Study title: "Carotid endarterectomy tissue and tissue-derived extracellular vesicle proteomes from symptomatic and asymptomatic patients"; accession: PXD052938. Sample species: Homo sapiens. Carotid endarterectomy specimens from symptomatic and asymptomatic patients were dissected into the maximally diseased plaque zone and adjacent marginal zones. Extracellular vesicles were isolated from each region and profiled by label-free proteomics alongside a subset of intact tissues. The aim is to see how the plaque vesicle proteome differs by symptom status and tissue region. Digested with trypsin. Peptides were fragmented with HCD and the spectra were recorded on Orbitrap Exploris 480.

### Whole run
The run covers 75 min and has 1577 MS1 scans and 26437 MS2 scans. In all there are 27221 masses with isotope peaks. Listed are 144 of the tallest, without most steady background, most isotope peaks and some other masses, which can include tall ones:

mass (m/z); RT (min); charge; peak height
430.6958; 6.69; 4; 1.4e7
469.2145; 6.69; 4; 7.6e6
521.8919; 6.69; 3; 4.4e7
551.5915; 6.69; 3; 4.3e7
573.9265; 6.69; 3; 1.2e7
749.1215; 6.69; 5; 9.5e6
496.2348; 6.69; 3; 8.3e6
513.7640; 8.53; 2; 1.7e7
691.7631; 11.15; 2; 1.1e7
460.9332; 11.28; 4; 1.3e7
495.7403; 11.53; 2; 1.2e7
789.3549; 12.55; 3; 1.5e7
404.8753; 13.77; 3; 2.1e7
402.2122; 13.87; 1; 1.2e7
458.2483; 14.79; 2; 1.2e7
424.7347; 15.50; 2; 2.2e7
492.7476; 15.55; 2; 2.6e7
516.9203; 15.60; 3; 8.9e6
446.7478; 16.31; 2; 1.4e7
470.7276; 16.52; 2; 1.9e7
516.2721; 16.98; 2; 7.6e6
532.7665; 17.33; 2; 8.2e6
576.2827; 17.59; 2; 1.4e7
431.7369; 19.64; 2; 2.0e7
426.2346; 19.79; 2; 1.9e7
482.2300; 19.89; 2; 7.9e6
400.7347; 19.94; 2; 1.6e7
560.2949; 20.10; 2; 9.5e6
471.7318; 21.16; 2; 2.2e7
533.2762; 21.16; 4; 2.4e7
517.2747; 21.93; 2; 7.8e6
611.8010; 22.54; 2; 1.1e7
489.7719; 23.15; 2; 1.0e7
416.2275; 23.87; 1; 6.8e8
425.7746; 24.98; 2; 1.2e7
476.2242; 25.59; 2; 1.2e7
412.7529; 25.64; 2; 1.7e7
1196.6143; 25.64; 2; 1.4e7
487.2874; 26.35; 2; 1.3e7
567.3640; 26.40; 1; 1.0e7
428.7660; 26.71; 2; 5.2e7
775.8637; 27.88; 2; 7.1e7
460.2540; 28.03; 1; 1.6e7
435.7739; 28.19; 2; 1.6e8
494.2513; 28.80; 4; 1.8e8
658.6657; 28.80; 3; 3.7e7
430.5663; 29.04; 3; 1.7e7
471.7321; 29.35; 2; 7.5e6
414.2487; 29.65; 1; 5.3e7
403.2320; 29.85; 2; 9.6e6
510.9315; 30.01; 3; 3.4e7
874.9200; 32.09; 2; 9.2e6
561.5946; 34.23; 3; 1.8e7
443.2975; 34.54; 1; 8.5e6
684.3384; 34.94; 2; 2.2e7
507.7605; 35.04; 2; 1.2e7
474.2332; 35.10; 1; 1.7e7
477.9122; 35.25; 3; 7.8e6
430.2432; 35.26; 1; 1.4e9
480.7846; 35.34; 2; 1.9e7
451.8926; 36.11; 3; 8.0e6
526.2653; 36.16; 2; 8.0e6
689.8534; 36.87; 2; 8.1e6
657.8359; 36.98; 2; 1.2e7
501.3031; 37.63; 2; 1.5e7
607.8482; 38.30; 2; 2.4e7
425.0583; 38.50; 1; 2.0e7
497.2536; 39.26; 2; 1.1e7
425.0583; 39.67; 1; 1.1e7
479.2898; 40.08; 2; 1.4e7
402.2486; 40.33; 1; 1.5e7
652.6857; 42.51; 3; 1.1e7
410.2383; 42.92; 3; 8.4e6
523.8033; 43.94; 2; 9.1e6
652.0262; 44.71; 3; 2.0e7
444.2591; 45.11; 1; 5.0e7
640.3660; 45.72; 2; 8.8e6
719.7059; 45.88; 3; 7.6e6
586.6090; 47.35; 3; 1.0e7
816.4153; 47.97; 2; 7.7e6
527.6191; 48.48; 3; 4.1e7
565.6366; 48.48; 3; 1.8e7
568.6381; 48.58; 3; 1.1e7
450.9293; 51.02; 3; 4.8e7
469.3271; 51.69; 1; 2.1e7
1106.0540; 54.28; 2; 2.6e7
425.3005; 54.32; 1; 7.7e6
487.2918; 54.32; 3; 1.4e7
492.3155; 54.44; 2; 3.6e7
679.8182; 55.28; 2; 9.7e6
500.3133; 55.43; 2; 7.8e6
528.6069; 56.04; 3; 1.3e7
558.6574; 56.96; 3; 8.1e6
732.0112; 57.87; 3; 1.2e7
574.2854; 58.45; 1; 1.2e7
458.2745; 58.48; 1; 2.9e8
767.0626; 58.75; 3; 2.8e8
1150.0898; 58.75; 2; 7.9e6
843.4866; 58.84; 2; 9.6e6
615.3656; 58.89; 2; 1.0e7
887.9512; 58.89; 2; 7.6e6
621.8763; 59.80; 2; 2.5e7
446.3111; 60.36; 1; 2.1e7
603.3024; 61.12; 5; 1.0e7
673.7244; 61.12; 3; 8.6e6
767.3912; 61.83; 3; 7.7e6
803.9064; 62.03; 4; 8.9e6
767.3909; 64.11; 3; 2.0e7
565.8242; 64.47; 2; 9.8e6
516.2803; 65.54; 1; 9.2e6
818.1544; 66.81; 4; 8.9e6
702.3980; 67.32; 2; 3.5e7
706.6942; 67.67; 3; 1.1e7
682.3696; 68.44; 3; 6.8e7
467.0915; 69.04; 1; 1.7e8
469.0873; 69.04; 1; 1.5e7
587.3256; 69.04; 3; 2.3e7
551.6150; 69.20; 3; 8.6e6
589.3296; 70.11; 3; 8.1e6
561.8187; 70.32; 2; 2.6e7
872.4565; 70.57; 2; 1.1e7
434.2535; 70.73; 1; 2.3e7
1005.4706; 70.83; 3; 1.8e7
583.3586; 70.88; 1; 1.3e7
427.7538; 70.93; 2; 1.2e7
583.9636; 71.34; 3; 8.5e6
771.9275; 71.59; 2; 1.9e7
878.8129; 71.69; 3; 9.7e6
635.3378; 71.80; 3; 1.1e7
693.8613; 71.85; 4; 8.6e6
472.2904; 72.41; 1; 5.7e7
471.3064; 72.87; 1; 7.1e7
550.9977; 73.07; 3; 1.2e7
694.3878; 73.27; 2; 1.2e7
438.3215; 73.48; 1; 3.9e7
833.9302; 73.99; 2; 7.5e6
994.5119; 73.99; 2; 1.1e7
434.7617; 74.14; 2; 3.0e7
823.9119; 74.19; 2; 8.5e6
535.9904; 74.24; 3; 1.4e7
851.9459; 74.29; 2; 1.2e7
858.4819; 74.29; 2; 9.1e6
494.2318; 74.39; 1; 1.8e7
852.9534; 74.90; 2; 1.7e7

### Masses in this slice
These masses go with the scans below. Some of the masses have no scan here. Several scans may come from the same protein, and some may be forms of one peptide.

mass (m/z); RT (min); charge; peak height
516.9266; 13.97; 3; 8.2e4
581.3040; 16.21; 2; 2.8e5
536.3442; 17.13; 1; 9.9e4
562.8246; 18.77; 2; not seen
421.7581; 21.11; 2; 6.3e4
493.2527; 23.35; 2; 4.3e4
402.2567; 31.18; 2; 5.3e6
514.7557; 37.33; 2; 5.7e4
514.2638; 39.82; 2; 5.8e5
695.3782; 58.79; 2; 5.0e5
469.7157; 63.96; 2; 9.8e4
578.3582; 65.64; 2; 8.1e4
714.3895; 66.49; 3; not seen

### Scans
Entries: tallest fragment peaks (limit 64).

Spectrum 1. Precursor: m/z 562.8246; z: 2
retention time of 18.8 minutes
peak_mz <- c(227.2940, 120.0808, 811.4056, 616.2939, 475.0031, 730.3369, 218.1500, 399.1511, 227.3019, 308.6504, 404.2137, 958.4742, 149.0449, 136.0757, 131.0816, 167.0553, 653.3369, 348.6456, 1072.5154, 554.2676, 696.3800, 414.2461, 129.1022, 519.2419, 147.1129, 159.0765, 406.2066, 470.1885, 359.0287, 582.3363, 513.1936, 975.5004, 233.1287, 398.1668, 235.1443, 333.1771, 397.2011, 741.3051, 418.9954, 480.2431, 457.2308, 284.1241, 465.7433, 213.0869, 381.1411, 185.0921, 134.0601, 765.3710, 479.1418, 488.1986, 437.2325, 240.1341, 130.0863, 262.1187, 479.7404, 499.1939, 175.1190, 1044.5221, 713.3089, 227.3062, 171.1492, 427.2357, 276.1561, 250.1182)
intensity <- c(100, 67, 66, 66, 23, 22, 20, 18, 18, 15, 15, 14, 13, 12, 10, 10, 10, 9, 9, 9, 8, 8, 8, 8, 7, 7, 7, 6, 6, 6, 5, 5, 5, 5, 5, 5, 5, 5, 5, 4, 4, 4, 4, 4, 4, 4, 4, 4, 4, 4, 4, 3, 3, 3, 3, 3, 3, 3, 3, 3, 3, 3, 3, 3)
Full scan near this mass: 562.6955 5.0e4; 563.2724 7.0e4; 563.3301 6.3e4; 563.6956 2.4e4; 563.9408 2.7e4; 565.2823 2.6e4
Best match: no peptide assigned
Some peaks fit a peptide that may have been co-isolated: GTVRPANDFNPDADAK [z=3] - 147.1129 is y1, 159.0765 is b2, 218.1500 is y2, 333.1771 is y3, 404.2137 is y4, 414.2461 is b4, 519.2419 is y5, 582.3363 is b6, 616.2939 is y6, 696.3800 is b7, 730.3369 is y7, 811.4056 is b8, 958.4742 is b9, 1072.5154 is b10

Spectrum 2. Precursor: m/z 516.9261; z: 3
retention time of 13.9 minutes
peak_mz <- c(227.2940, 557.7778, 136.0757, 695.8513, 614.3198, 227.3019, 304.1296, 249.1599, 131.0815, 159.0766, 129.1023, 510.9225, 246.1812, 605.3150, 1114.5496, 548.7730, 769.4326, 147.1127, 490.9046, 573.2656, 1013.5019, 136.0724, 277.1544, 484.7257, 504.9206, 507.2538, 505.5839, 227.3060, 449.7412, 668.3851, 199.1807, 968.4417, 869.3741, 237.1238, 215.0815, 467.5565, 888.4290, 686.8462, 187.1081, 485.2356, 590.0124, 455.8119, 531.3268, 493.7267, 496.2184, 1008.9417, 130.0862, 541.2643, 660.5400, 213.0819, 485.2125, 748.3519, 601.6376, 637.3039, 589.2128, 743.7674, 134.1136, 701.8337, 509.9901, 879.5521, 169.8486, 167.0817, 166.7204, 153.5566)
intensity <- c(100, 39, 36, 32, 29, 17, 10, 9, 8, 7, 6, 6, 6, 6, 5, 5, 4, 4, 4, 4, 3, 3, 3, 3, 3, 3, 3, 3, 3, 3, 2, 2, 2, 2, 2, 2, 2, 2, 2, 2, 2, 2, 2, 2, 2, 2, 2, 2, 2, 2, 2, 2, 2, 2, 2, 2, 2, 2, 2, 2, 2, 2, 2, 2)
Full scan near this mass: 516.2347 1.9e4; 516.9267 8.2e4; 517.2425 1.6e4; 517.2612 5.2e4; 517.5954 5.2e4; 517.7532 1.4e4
Best match: GTYLTDETHREVK
Estimated confidence: 99%
Could also be: none in contention
Source protein: Membrane cofactor protein (CD46, P15529)
Fragment annotation: 129.1023 is y1-H2O, 130.0862 is y1-NH3, 131.0815 is a2, 136.0757 is Y immonium, 147.1127 is y1, 159.0766 is b2, 246.1812 is y2, 249.1599 is int. YL-CO, 277.1544 is int. YL, 304.1296 is b3-H2O, 449.7412 is y7^2+, 507.2538 is y8^2+, 510.9225 is parent-H2O^3+, 531.3268 is y4, 548.7730 is y9-H2O^2+, 557.7778 is y9^2+, 605.3150 is y10-H2O^2+, 614.3198 is y10^2+, 668.3851 is y5, 686.8462 is y11-H2O^2+, 695.8513 is y11^2+, 701.8337 is b12^2+, 769.4326 is y6, 1013.5019 is y8, 1114.5496 is y9

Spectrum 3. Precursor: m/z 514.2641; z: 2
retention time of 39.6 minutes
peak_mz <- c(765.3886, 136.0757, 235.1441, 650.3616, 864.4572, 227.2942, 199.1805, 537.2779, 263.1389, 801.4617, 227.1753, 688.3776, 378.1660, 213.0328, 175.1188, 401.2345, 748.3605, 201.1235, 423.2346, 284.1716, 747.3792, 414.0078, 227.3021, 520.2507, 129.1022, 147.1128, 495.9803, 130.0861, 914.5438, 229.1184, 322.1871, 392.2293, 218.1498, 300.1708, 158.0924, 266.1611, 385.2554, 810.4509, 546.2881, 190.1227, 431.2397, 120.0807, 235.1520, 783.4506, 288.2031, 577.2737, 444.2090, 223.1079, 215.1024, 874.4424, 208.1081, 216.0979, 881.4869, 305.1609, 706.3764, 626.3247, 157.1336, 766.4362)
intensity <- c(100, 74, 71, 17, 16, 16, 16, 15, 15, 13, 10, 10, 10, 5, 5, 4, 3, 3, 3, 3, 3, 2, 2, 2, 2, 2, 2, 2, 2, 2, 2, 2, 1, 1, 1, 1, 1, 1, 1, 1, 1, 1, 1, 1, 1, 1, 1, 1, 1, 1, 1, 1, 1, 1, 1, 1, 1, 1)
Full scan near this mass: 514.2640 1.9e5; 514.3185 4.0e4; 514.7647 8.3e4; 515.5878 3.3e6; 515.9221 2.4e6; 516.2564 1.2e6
Best match: YVDINTFR
Estimated confidence: 99%
Could also be: none in contention
Source protein: Macrophage metalloelastase (MMP12, P39900)
Fragment annotation: 120.0807 is F immonium, 136.0757 is Y immonium, 158.0924 is y1-NH3, 175.1188 is y1, 201.1235 is int. DI-CO, 215.1024 is int. VD, 216.0979 is int. NT, 229.1184 is int. DI, 235.1441 is a2, 263.1389 is b2, 305.1609 is y2-NH3, 322.1871 is y2, 378.1660 is b3, 423.2346 is y3, 444.2090 is int. DINT, 520.2507 is y4-NH3, 537.2779 is y4, 650.3616 is y5, 747.3792 is y6-H2O, 748.3605 is y6-NH3, 765.3886 is y6, 864.4572 is y7
Further peaks fit a co-eluting peptide: LLIGTVFHK [z=2] - 147.1128 is y1, 227.1753 is b2, 284.1716 is y2, 431.2397 is y3, 688.3776 is y6, 801.4617 is y7, 914.5438 is y8

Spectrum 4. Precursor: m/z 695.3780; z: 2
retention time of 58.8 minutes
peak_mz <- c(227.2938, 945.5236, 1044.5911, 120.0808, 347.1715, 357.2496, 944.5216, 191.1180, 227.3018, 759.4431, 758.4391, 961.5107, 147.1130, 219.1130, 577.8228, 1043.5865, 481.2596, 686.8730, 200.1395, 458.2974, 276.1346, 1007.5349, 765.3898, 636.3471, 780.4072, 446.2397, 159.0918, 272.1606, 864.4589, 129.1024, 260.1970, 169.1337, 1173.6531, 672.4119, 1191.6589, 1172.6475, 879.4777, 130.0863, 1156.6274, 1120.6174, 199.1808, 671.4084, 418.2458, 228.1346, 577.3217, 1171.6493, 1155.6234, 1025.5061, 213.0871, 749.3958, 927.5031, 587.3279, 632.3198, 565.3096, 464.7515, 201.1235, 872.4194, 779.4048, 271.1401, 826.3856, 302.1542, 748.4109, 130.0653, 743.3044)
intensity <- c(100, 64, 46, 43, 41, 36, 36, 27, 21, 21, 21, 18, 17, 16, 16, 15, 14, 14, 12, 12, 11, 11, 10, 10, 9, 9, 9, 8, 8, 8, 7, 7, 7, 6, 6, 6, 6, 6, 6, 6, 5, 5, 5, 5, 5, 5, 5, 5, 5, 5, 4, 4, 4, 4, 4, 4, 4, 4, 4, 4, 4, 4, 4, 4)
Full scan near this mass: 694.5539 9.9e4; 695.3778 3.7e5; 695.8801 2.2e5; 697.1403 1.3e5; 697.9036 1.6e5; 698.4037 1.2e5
Best match: AFQVWSNVTPLK
Estimated confidence: 99%
Could also be: none in contention
Source protein: Macrophage metalloelastase (MMP12, P39900)
Fragment annotation: 120.0808 is F immonium, 129.1024 is y1-H2O, 130.0863 is y1-NH3, 147.1130 is y1, 159.0918 is W immonium, 191.1180 is a2, 200.1395 is int. QV-CO, 201.1235 is int. VT, 219.1130 is b2, 228.1346 is int. QV, 260.1970 is y2, 276.1346 is int. FQ, 347.1715 is b3, 357.2496 is y3, 418.2458 is a4, 446.2397 is b4, 458.2974 is y4, 577.3217 is y10-H2O^2+, 632.3198 is b5, 671.4084 is y6, 686.8730 is parent-NH3^2+, 758.4391 is y7, 944.5216 is y8, 1043.5865 is y9, 1171.6493 is y10, 1172.6475 is y10 13C, 1173.6531 is y10 13C2

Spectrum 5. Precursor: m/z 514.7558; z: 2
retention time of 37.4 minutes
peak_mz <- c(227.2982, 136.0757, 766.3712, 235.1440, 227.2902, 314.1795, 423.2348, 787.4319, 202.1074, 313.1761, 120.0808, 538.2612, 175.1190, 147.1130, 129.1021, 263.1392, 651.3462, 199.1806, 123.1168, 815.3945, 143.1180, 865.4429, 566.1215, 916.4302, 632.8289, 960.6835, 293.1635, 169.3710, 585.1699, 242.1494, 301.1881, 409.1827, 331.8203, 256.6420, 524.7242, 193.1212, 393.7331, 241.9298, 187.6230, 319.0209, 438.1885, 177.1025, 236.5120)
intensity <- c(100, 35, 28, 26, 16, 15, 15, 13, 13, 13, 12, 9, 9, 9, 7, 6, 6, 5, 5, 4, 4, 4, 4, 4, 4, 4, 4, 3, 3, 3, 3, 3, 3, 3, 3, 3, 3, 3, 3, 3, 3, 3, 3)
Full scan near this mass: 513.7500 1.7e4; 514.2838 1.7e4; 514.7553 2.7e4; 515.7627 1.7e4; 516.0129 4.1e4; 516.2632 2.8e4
Compared with scan 3, the neutral mass is about 0.98 Da heavier. The peaks in common include that scan's b2, y1 and y3. Moved by the same mass: scan 3's y4 to 538.2612, y5 to 651.3462, y6 to 766.3712, y7 to 865.4429.
Best match: YVDIN[+0.9840]TFR
Estimated confidence: 99%
Could also be: none in contention
Source protein: Macrophage metalloelastase (MMP12, P39900)
Fragment annotation: 120.0808 is F immonium, 136.0757 is Y immonium, 175.1190 is y1, 235.1440 is a2, 263.1392 is b2, 423.2348 is y3, 538.2612 is y4, 651.3462 is y5, 766.3712 is y6, 865.4429 is y7

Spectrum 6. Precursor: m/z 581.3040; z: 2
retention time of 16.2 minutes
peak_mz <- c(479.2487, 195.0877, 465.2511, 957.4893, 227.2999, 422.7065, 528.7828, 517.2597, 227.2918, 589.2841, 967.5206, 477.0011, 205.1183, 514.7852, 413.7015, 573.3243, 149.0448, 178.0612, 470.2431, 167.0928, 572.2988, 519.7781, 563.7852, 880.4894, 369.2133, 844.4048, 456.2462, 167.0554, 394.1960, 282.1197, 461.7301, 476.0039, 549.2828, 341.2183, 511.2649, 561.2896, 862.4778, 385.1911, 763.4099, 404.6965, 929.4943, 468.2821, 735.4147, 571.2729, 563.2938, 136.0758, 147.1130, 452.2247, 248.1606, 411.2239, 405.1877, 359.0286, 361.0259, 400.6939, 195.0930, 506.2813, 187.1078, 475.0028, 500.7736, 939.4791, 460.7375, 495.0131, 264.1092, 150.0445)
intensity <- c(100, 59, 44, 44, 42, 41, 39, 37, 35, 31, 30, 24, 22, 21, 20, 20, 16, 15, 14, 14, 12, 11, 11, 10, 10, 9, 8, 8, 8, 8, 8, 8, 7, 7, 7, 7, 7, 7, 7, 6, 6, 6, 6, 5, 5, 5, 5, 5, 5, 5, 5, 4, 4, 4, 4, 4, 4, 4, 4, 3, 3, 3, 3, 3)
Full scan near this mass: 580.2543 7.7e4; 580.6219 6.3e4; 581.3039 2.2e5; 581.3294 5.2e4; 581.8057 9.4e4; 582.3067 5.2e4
Best match: GHSGLHPTGLVS
Estimated confidence: 99%
Could also be: none in contention
Source protein: HLA class II histocompatibility antigen, DR beta 5 chain (HLA-DRB5, Q30154)
Fragment annotation: 167.0928 is a2, 187.1078 is y2-H2O, 195.0877 is b2, 205.1183 is y2, 264.1092 is b3-H2O, 282.1197 is b3, 369.2133 is int. PTGL, 385.1911 is b8-H2O^2+, 394.1960 is b8^2+, 413.7015 is b9-H2O^2+, 422.7065 is b9^2+, 452.2247 is b5, 468.2821 is int. PTGLV, 470.2431 is b10-H2O^2+, 479.2487 is b10^2+, 519.7781 is b11-H2O^2+, 528.7828 is b11^2+, 561.2896 is a6, 571.2729 is b6-H2O, 572.2988 is parent-H2O^2+, 573.3243 is y6, 589.2841 is b6, 844.4048 is b9, 862.4778 is y9-H2O, 880.4894 is y9, 929.4943 is a10, 939.4791 is b10-H2O, 957.4893 is b10, 967.5206 is y10

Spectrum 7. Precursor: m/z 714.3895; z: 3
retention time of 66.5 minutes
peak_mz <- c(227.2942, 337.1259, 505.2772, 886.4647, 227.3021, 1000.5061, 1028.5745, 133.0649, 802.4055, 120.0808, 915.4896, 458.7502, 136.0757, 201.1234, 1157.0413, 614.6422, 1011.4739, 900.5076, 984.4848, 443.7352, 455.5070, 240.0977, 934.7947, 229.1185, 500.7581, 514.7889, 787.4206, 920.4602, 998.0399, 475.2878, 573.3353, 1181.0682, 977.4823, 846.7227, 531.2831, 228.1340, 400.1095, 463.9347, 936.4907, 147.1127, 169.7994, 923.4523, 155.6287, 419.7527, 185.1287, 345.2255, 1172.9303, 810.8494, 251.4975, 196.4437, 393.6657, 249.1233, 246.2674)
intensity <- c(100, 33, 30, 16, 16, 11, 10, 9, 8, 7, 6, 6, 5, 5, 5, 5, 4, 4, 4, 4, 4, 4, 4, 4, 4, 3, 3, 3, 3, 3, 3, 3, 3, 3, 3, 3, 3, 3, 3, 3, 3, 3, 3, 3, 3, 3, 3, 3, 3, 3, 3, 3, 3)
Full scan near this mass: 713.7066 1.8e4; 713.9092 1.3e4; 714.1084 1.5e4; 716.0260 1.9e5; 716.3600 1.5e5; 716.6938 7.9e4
Best match: RETTVSQLLINPTDLDIGR
Estimated confidence: 90%
Could also be: none in contention
Source protein: Kin of IRRE-like protein 1 (KIRREL1, Q96J84)
Fragment annotation: 345.2255 is y3, 443.7352 is y8^2+, 500.7581 is y9^2+, 514.7889 is b9^2+, 573.3353 is y5, 802.4055 is b7, 886.4647 is y8, 915.4896 is b8, 1000.5061 is y9, 1028.5745 is b9

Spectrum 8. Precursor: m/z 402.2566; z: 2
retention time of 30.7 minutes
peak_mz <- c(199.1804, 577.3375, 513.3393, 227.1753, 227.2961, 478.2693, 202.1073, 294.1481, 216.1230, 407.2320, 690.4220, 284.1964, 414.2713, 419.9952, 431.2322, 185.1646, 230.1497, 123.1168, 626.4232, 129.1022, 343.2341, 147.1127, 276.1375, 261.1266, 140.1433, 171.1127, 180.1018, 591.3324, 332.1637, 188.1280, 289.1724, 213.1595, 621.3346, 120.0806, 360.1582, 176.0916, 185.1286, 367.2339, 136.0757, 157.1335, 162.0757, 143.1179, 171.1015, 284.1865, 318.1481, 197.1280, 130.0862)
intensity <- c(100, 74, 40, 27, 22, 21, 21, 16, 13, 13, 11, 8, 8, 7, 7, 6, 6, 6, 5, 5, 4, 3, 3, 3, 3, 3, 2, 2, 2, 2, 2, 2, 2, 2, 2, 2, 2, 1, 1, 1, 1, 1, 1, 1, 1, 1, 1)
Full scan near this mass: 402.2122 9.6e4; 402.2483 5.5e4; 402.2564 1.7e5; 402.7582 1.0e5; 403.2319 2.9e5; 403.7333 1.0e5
Best match: LIVALM[+15.9949]K
Estimated confidence: 99%
Could also be: none in contention
Source protein: Annexin A5 (ANXA5, P08758) (or a close relative)
Fragment annotation: 129.1022 is y1-H2O, 130.0862 is y1-NH3, 143.1179 is int. VA-CO, 147.1127 is y1, 157.1335 is int. AL-CO, 171.1127 is int. VA, 185.1286 is int. AL, 185.1646 is int. IV-CO, 199.1804 is a2, 213.1595 is int. IV, 227.1753 is b2, 230.1497 is y2-CH4SO, 261.1266 is int. LM[+15.9949], 276.1375 is y2-H2O, 284.1964 is int. IVA, 289.1724 is y5^2+, 294.1481 is y2, 332.1637 is int. ALM[+15.9949], 343.2341 is y3-CH4SO, 407.2320 is y3, 414.2713 is y4-CH4SO, 431.2322 is int. VALM[+15.9949], 478.2693 is y4, 513.3393 is y5-CH4SO, 577.3375 is y5, 626.4232 is y6-CH4SO, 690.4220 is y6

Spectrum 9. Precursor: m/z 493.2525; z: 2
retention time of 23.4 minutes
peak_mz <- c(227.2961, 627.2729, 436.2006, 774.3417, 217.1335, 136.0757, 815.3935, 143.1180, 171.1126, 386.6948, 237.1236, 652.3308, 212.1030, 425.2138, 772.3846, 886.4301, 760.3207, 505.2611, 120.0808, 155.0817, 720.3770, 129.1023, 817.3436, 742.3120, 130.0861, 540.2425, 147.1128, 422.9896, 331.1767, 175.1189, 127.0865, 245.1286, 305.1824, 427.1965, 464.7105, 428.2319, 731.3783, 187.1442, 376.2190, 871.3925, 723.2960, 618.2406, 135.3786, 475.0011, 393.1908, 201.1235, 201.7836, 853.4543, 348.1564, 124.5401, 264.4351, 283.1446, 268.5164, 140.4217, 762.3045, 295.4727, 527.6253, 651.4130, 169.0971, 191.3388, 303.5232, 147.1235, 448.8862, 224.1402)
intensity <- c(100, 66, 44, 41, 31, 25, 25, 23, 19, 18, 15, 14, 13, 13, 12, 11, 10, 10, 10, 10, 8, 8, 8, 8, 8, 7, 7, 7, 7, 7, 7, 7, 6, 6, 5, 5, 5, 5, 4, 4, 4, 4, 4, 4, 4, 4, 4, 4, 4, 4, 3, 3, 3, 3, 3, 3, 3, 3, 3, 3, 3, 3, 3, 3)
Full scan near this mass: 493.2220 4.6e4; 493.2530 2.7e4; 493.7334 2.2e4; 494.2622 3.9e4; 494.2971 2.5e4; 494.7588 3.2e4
Best match: VAYFEASAK
Estimated confidence: 99%
Could also be: none in contention
Source protein: Ras-related protein R-Ras (RRAS, P10301)
Fragment annotation: 120.0808 is F immonium, 129.1023 is y1-H2O, 130.0861 is y1-NH3, 136.0757 is Y immonium, 143.1180 is a2, 147.1128 is y1, 171.1126 is b2, 201.1235 is y2-NH3, 305.1824 is y3, 348.1564 is int. FEA, 376.2190 is y4, 505.2611 is y5, 652.3308 is y6, 815.3935 is y7, 886.4301 is y8

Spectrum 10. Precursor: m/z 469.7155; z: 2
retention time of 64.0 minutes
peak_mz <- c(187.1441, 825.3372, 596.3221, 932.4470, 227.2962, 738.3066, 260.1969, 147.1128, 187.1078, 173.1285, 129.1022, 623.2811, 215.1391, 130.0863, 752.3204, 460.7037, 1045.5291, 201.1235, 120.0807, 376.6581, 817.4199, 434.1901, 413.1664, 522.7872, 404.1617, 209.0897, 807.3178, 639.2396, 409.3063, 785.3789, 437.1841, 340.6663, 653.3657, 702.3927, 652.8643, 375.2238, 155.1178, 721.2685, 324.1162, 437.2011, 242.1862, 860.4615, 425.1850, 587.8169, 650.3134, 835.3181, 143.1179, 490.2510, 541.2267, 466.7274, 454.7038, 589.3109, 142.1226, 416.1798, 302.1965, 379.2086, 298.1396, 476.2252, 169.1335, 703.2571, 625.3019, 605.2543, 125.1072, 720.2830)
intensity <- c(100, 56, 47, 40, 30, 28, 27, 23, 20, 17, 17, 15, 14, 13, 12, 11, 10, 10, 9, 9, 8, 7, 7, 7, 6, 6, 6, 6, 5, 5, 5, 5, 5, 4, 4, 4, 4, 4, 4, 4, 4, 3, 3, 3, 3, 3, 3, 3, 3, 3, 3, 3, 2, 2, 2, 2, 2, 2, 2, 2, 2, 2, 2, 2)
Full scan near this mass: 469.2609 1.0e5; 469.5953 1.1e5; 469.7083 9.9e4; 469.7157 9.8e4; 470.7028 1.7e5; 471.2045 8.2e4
Best match: unassigned

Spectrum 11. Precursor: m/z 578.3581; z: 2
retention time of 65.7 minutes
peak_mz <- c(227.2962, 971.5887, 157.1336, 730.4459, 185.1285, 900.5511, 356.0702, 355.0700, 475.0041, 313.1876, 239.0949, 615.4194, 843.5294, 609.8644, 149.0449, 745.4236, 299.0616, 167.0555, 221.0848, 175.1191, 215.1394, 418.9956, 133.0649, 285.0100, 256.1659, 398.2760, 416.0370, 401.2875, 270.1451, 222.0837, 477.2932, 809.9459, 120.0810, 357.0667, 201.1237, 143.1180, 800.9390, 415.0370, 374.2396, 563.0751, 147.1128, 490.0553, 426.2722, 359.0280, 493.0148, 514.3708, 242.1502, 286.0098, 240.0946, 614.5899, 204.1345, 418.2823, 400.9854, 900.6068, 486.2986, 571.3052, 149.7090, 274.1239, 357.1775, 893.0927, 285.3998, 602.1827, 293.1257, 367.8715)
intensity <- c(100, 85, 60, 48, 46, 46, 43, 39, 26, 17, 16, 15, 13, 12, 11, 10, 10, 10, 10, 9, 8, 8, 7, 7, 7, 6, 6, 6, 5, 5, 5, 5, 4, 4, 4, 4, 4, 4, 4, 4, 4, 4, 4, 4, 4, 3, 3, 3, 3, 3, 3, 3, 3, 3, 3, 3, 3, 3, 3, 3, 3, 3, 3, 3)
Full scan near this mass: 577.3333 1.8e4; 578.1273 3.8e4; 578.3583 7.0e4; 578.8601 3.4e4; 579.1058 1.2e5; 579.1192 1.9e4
Best match: ALAGIDTLLIR
Estimated confidence: 99%
Could also be: none in contention
Source protein: Basement membrane-specific heparan sulfate proteoglycan core protein (HSPG2, P98160)
Fragment annotation: 157.1336 is a2, 175.1191 is y1, 185.1285 is b2, 215.1394 is int. TL, 242.1502 is int. LAG, 256.1659 is b3, 313.1876 is b4, 357.1775 is int. AGID, 398.2760 is a5, 401.2875 is y3, 426.2722 is b5, 477.2932 is y9-H2O^2+, 486.2986 is y9^2+, 514.3708 is y4, 615.4194 is y5, 730.4459 is y6, 843.5294 is y7, 900.5511 is y8, 971.5887 is y9

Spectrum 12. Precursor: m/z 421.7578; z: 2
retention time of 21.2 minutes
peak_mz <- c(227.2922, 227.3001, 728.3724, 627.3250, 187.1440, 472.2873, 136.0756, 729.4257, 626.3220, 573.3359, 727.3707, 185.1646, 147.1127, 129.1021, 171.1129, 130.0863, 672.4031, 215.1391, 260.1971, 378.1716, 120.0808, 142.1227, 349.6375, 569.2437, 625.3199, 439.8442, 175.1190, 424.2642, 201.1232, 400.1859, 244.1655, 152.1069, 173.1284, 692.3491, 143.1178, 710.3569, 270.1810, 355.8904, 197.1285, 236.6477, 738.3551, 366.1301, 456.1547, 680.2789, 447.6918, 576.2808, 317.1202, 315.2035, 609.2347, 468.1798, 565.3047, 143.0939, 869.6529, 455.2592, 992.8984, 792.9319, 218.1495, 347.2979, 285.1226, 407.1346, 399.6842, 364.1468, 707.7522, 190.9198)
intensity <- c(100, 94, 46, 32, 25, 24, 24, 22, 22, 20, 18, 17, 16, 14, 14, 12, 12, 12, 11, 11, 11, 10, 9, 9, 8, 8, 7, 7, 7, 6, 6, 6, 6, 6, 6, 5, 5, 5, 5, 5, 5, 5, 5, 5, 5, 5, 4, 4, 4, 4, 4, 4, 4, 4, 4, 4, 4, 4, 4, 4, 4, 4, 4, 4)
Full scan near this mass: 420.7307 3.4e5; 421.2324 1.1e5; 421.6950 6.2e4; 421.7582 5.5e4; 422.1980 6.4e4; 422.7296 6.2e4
Best match: LGVTPTVR
Estimated confidence: 99%
Could also be: none in contention
Source protein: Basement membrane-specific heparan sulfate proteoglycan core protein (HSPG2, P98160)
Fragment annotation: 143.1178 is a2, 171.1129 is b2, 175.1190 is y1, 236.6477 is y4^2+, 270.1810 is b3, 455.2592 is y4-NH3, 472.2873 is y4, 573.3359 is y5, 672.4031 is y6, 729.4257 is y7

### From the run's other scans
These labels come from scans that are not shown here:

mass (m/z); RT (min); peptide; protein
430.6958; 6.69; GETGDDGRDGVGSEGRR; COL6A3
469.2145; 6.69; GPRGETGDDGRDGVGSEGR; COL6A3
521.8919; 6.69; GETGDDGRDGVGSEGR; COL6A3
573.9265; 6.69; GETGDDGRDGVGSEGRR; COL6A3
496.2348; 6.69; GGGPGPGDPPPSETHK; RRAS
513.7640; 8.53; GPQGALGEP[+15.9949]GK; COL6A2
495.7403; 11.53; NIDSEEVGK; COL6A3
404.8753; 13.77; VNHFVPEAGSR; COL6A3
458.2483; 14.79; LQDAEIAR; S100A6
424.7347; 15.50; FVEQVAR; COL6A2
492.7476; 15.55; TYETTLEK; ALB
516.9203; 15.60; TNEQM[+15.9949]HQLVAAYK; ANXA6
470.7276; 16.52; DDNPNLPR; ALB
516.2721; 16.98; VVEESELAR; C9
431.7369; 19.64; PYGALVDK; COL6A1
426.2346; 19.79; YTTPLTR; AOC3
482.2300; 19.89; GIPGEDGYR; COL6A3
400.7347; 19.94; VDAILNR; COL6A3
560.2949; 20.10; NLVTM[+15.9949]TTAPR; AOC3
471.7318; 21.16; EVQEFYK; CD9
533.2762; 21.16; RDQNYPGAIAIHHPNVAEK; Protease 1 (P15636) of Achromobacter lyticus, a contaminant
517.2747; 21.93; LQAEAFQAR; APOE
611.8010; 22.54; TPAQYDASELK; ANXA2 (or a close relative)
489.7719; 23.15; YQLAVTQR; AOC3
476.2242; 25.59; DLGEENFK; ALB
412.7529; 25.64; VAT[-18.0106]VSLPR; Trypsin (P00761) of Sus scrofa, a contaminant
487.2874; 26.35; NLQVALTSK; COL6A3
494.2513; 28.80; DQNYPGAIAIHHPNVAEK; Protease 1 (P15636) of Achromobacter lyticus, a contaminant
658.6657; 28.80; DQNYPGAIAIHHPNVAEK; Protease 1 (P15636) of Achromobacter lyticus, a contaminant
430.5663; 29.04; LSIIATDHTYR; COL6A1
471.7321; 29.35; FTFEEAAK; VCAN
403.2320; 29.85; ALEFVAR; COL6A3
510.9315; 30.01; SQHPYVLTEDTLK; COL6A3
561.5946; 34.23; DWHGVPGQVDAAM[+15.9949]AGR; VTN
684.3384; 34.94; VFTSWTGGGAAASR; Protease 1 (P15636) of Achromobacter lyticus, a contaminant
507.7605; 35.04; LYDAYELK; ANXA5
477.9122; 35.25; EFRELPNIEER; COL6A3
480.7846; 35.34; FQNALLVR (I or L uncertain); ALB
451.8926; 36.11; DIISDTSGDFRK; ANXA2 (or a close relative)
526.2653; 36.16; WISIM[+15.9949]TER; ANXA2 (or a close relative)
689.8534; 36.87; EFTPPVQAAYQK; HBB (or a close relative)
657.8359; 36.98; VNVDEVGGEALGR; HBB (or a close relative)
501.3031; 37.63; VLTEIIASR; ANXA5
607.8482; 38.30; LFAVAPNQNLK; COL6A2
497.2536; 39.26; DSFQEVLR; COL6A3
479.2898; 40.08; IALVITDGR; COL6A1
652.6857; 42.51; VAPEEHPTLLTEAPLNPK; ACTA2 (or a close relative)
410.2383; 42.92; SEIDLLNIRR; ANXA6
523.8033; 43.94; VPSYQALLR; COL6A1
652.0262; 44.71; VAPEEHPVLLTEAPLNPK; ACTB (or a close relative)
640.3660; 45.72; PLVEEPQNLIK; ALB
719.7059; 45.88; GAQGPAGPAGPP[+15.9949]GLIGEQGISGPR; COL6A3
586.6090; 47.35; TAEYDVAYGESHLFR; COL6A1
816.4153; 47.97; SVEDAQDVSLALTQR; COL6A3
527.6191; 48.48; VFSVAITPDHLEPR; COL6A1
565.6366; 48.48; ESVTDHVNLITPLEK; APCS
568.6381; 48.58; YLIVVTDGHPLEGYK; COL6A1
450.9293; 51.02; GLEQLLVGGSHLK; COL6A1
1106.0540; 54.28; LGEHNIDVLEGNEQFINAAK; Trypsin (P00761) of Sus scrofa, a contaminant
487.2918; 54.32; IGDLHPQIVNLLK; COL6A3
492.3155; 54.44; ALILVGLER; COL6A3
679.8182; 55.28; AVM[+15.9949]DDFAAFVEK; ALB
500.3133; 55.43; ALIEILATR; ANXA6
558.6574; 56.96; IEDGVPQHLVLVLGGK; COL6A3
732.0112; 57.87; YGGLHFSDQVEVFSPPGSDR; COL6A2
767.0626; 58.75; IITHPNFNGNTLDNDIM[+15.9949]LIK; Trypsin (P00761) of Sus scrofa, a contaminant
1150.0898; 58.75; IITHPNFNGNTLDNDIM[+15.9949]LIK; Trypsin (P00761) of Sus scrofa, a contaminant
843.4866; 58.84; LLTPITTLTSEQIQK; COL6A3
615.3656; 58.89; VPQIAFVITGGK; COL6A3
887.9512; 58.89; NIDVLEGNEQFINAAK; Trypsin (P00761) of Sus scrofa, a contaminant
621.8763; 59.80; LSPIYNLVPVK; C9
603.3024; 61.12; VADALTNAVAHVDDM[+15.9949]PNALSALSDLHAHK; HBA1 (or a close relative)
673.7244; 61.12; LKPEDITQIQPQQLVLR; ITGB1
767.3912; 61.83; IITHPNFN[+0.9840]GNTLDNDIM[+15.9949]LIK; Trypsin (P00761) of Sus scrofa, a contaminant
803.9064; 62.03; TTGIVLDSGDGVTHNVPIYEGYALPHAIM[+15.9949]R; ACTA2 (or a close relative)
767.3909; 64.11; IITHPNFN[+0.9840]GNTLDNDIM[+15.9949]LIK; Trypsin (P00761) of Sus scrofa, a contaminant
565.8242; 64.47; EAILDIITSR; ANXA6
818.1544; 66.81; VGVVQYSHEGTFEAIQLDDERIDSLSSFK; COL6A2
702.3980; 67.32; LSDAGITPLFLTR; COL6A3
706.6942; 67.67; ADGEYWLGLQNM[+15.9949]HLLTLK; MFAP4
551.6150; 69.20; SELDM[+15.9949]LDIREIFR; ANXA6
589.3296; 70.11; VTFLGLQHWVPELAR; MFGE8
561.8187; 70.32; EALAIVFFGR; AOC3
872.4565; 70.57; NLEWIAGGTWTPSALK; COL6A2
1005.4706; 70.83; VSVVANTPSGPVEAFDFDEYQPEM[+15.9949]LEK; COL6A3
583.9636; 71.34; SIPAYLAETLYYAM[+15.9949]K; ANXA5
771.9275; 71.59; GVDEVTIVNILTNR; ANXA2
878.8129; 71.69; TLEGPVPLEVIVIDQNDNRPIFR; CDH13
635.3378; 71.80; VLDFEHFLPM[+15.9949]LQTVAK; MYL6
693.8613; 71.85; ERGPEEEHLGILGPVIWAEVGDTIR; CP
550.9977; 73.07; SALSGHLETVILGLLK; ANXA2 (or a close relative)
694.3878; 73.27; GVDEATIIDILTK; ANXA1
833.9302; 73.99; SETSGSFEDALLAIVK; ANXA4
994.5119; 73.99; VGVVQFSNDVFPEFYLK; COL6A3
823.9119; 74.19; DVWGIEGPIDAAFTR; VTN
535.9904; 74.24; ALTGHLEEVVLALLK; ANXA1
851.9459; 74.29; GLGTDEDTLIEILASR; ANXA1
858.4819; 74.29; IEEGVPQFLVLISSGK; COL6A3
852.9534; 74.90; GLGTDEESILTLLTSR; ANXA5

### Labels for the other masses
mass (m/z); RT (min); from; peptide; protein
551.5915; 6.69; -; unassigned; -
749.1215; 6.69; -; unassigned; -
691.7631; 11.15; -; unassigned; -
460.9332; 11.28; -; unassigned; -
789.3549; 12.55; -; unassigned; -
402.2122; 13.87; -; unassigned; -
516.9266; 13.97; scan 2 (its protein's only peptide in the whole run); GTYLTDETHREVK; CD46 (rests on one peptide)
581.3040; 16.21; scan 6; GHSGLHPTGLVS; HLA-DRB5
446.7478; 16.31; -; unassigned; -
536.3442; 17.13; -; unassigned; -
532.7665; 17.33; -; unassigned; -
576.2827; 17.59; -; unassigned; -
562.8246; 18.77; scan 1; unassigned; -
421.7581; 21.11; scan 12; LGVTPTVR; HSPG2
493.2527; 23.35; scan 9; VAYFEASAK; RRAS
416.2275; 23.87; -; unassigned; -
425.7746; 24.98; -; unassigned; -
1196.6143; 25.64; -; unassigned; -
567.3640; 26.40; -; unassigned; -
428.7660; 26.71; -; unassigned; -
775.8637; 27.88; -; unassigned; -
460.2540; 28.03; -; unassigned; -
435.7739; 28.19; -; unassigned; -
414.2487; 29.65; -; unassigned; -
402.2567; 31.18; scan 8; LIVALM[+15.9949]K; ANXA5 (or a close relative)
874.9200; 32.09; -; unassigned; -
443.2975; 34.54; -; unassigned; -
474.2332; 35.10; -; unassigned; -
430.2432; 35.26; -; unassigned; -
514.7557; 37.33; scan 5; YVDIN[+0.9840]TFR; MMP12
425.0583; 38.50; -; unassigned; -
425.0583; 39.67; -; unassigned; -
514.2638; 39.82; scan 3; YVDINTFR; MMP12
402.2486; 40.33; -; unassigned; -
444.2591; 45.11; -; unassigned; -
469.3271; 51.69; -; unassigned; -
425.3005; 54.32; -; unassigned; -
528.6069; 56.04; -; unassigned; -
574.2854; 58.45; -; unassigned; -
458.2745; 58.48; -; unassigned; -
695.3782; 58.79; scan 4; AFQVWSNVTPLK; MMP12
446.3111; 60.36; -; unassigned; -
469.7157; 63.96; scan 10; unassigned; -
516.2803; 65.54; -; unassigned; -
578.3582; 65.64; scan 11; ALAGIDTLLIR; HSPG2
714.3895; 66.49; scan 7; RETTVSQLLINPTDLDIGR; KIRREL1
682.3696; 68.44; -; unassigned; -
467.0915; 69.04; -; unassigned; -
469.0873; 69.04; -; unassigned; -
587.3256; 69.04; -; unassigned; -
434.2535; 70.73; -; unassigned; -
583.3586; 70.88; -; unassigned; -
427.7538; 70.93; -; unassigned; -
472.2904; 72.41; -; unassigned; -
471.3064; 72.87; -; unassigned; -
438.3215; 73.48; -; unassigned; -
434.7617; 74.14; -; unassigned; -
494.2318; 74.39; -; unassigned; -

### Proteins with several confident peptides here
- Scans 3, 4 and 5: 2 peptides of Macrophage metalloelastase (MMP12, P39900). These scans cover residues 137-148 and 242-249 of its 470 residues.
- Scans 11 and 12: 2 peptides of Basement membrane-specific heparan sulfate proteoglycan core protein (HSPG2, P98160). These scans cover residues 1080-1090 and 2433-2440 of its 4391 residues.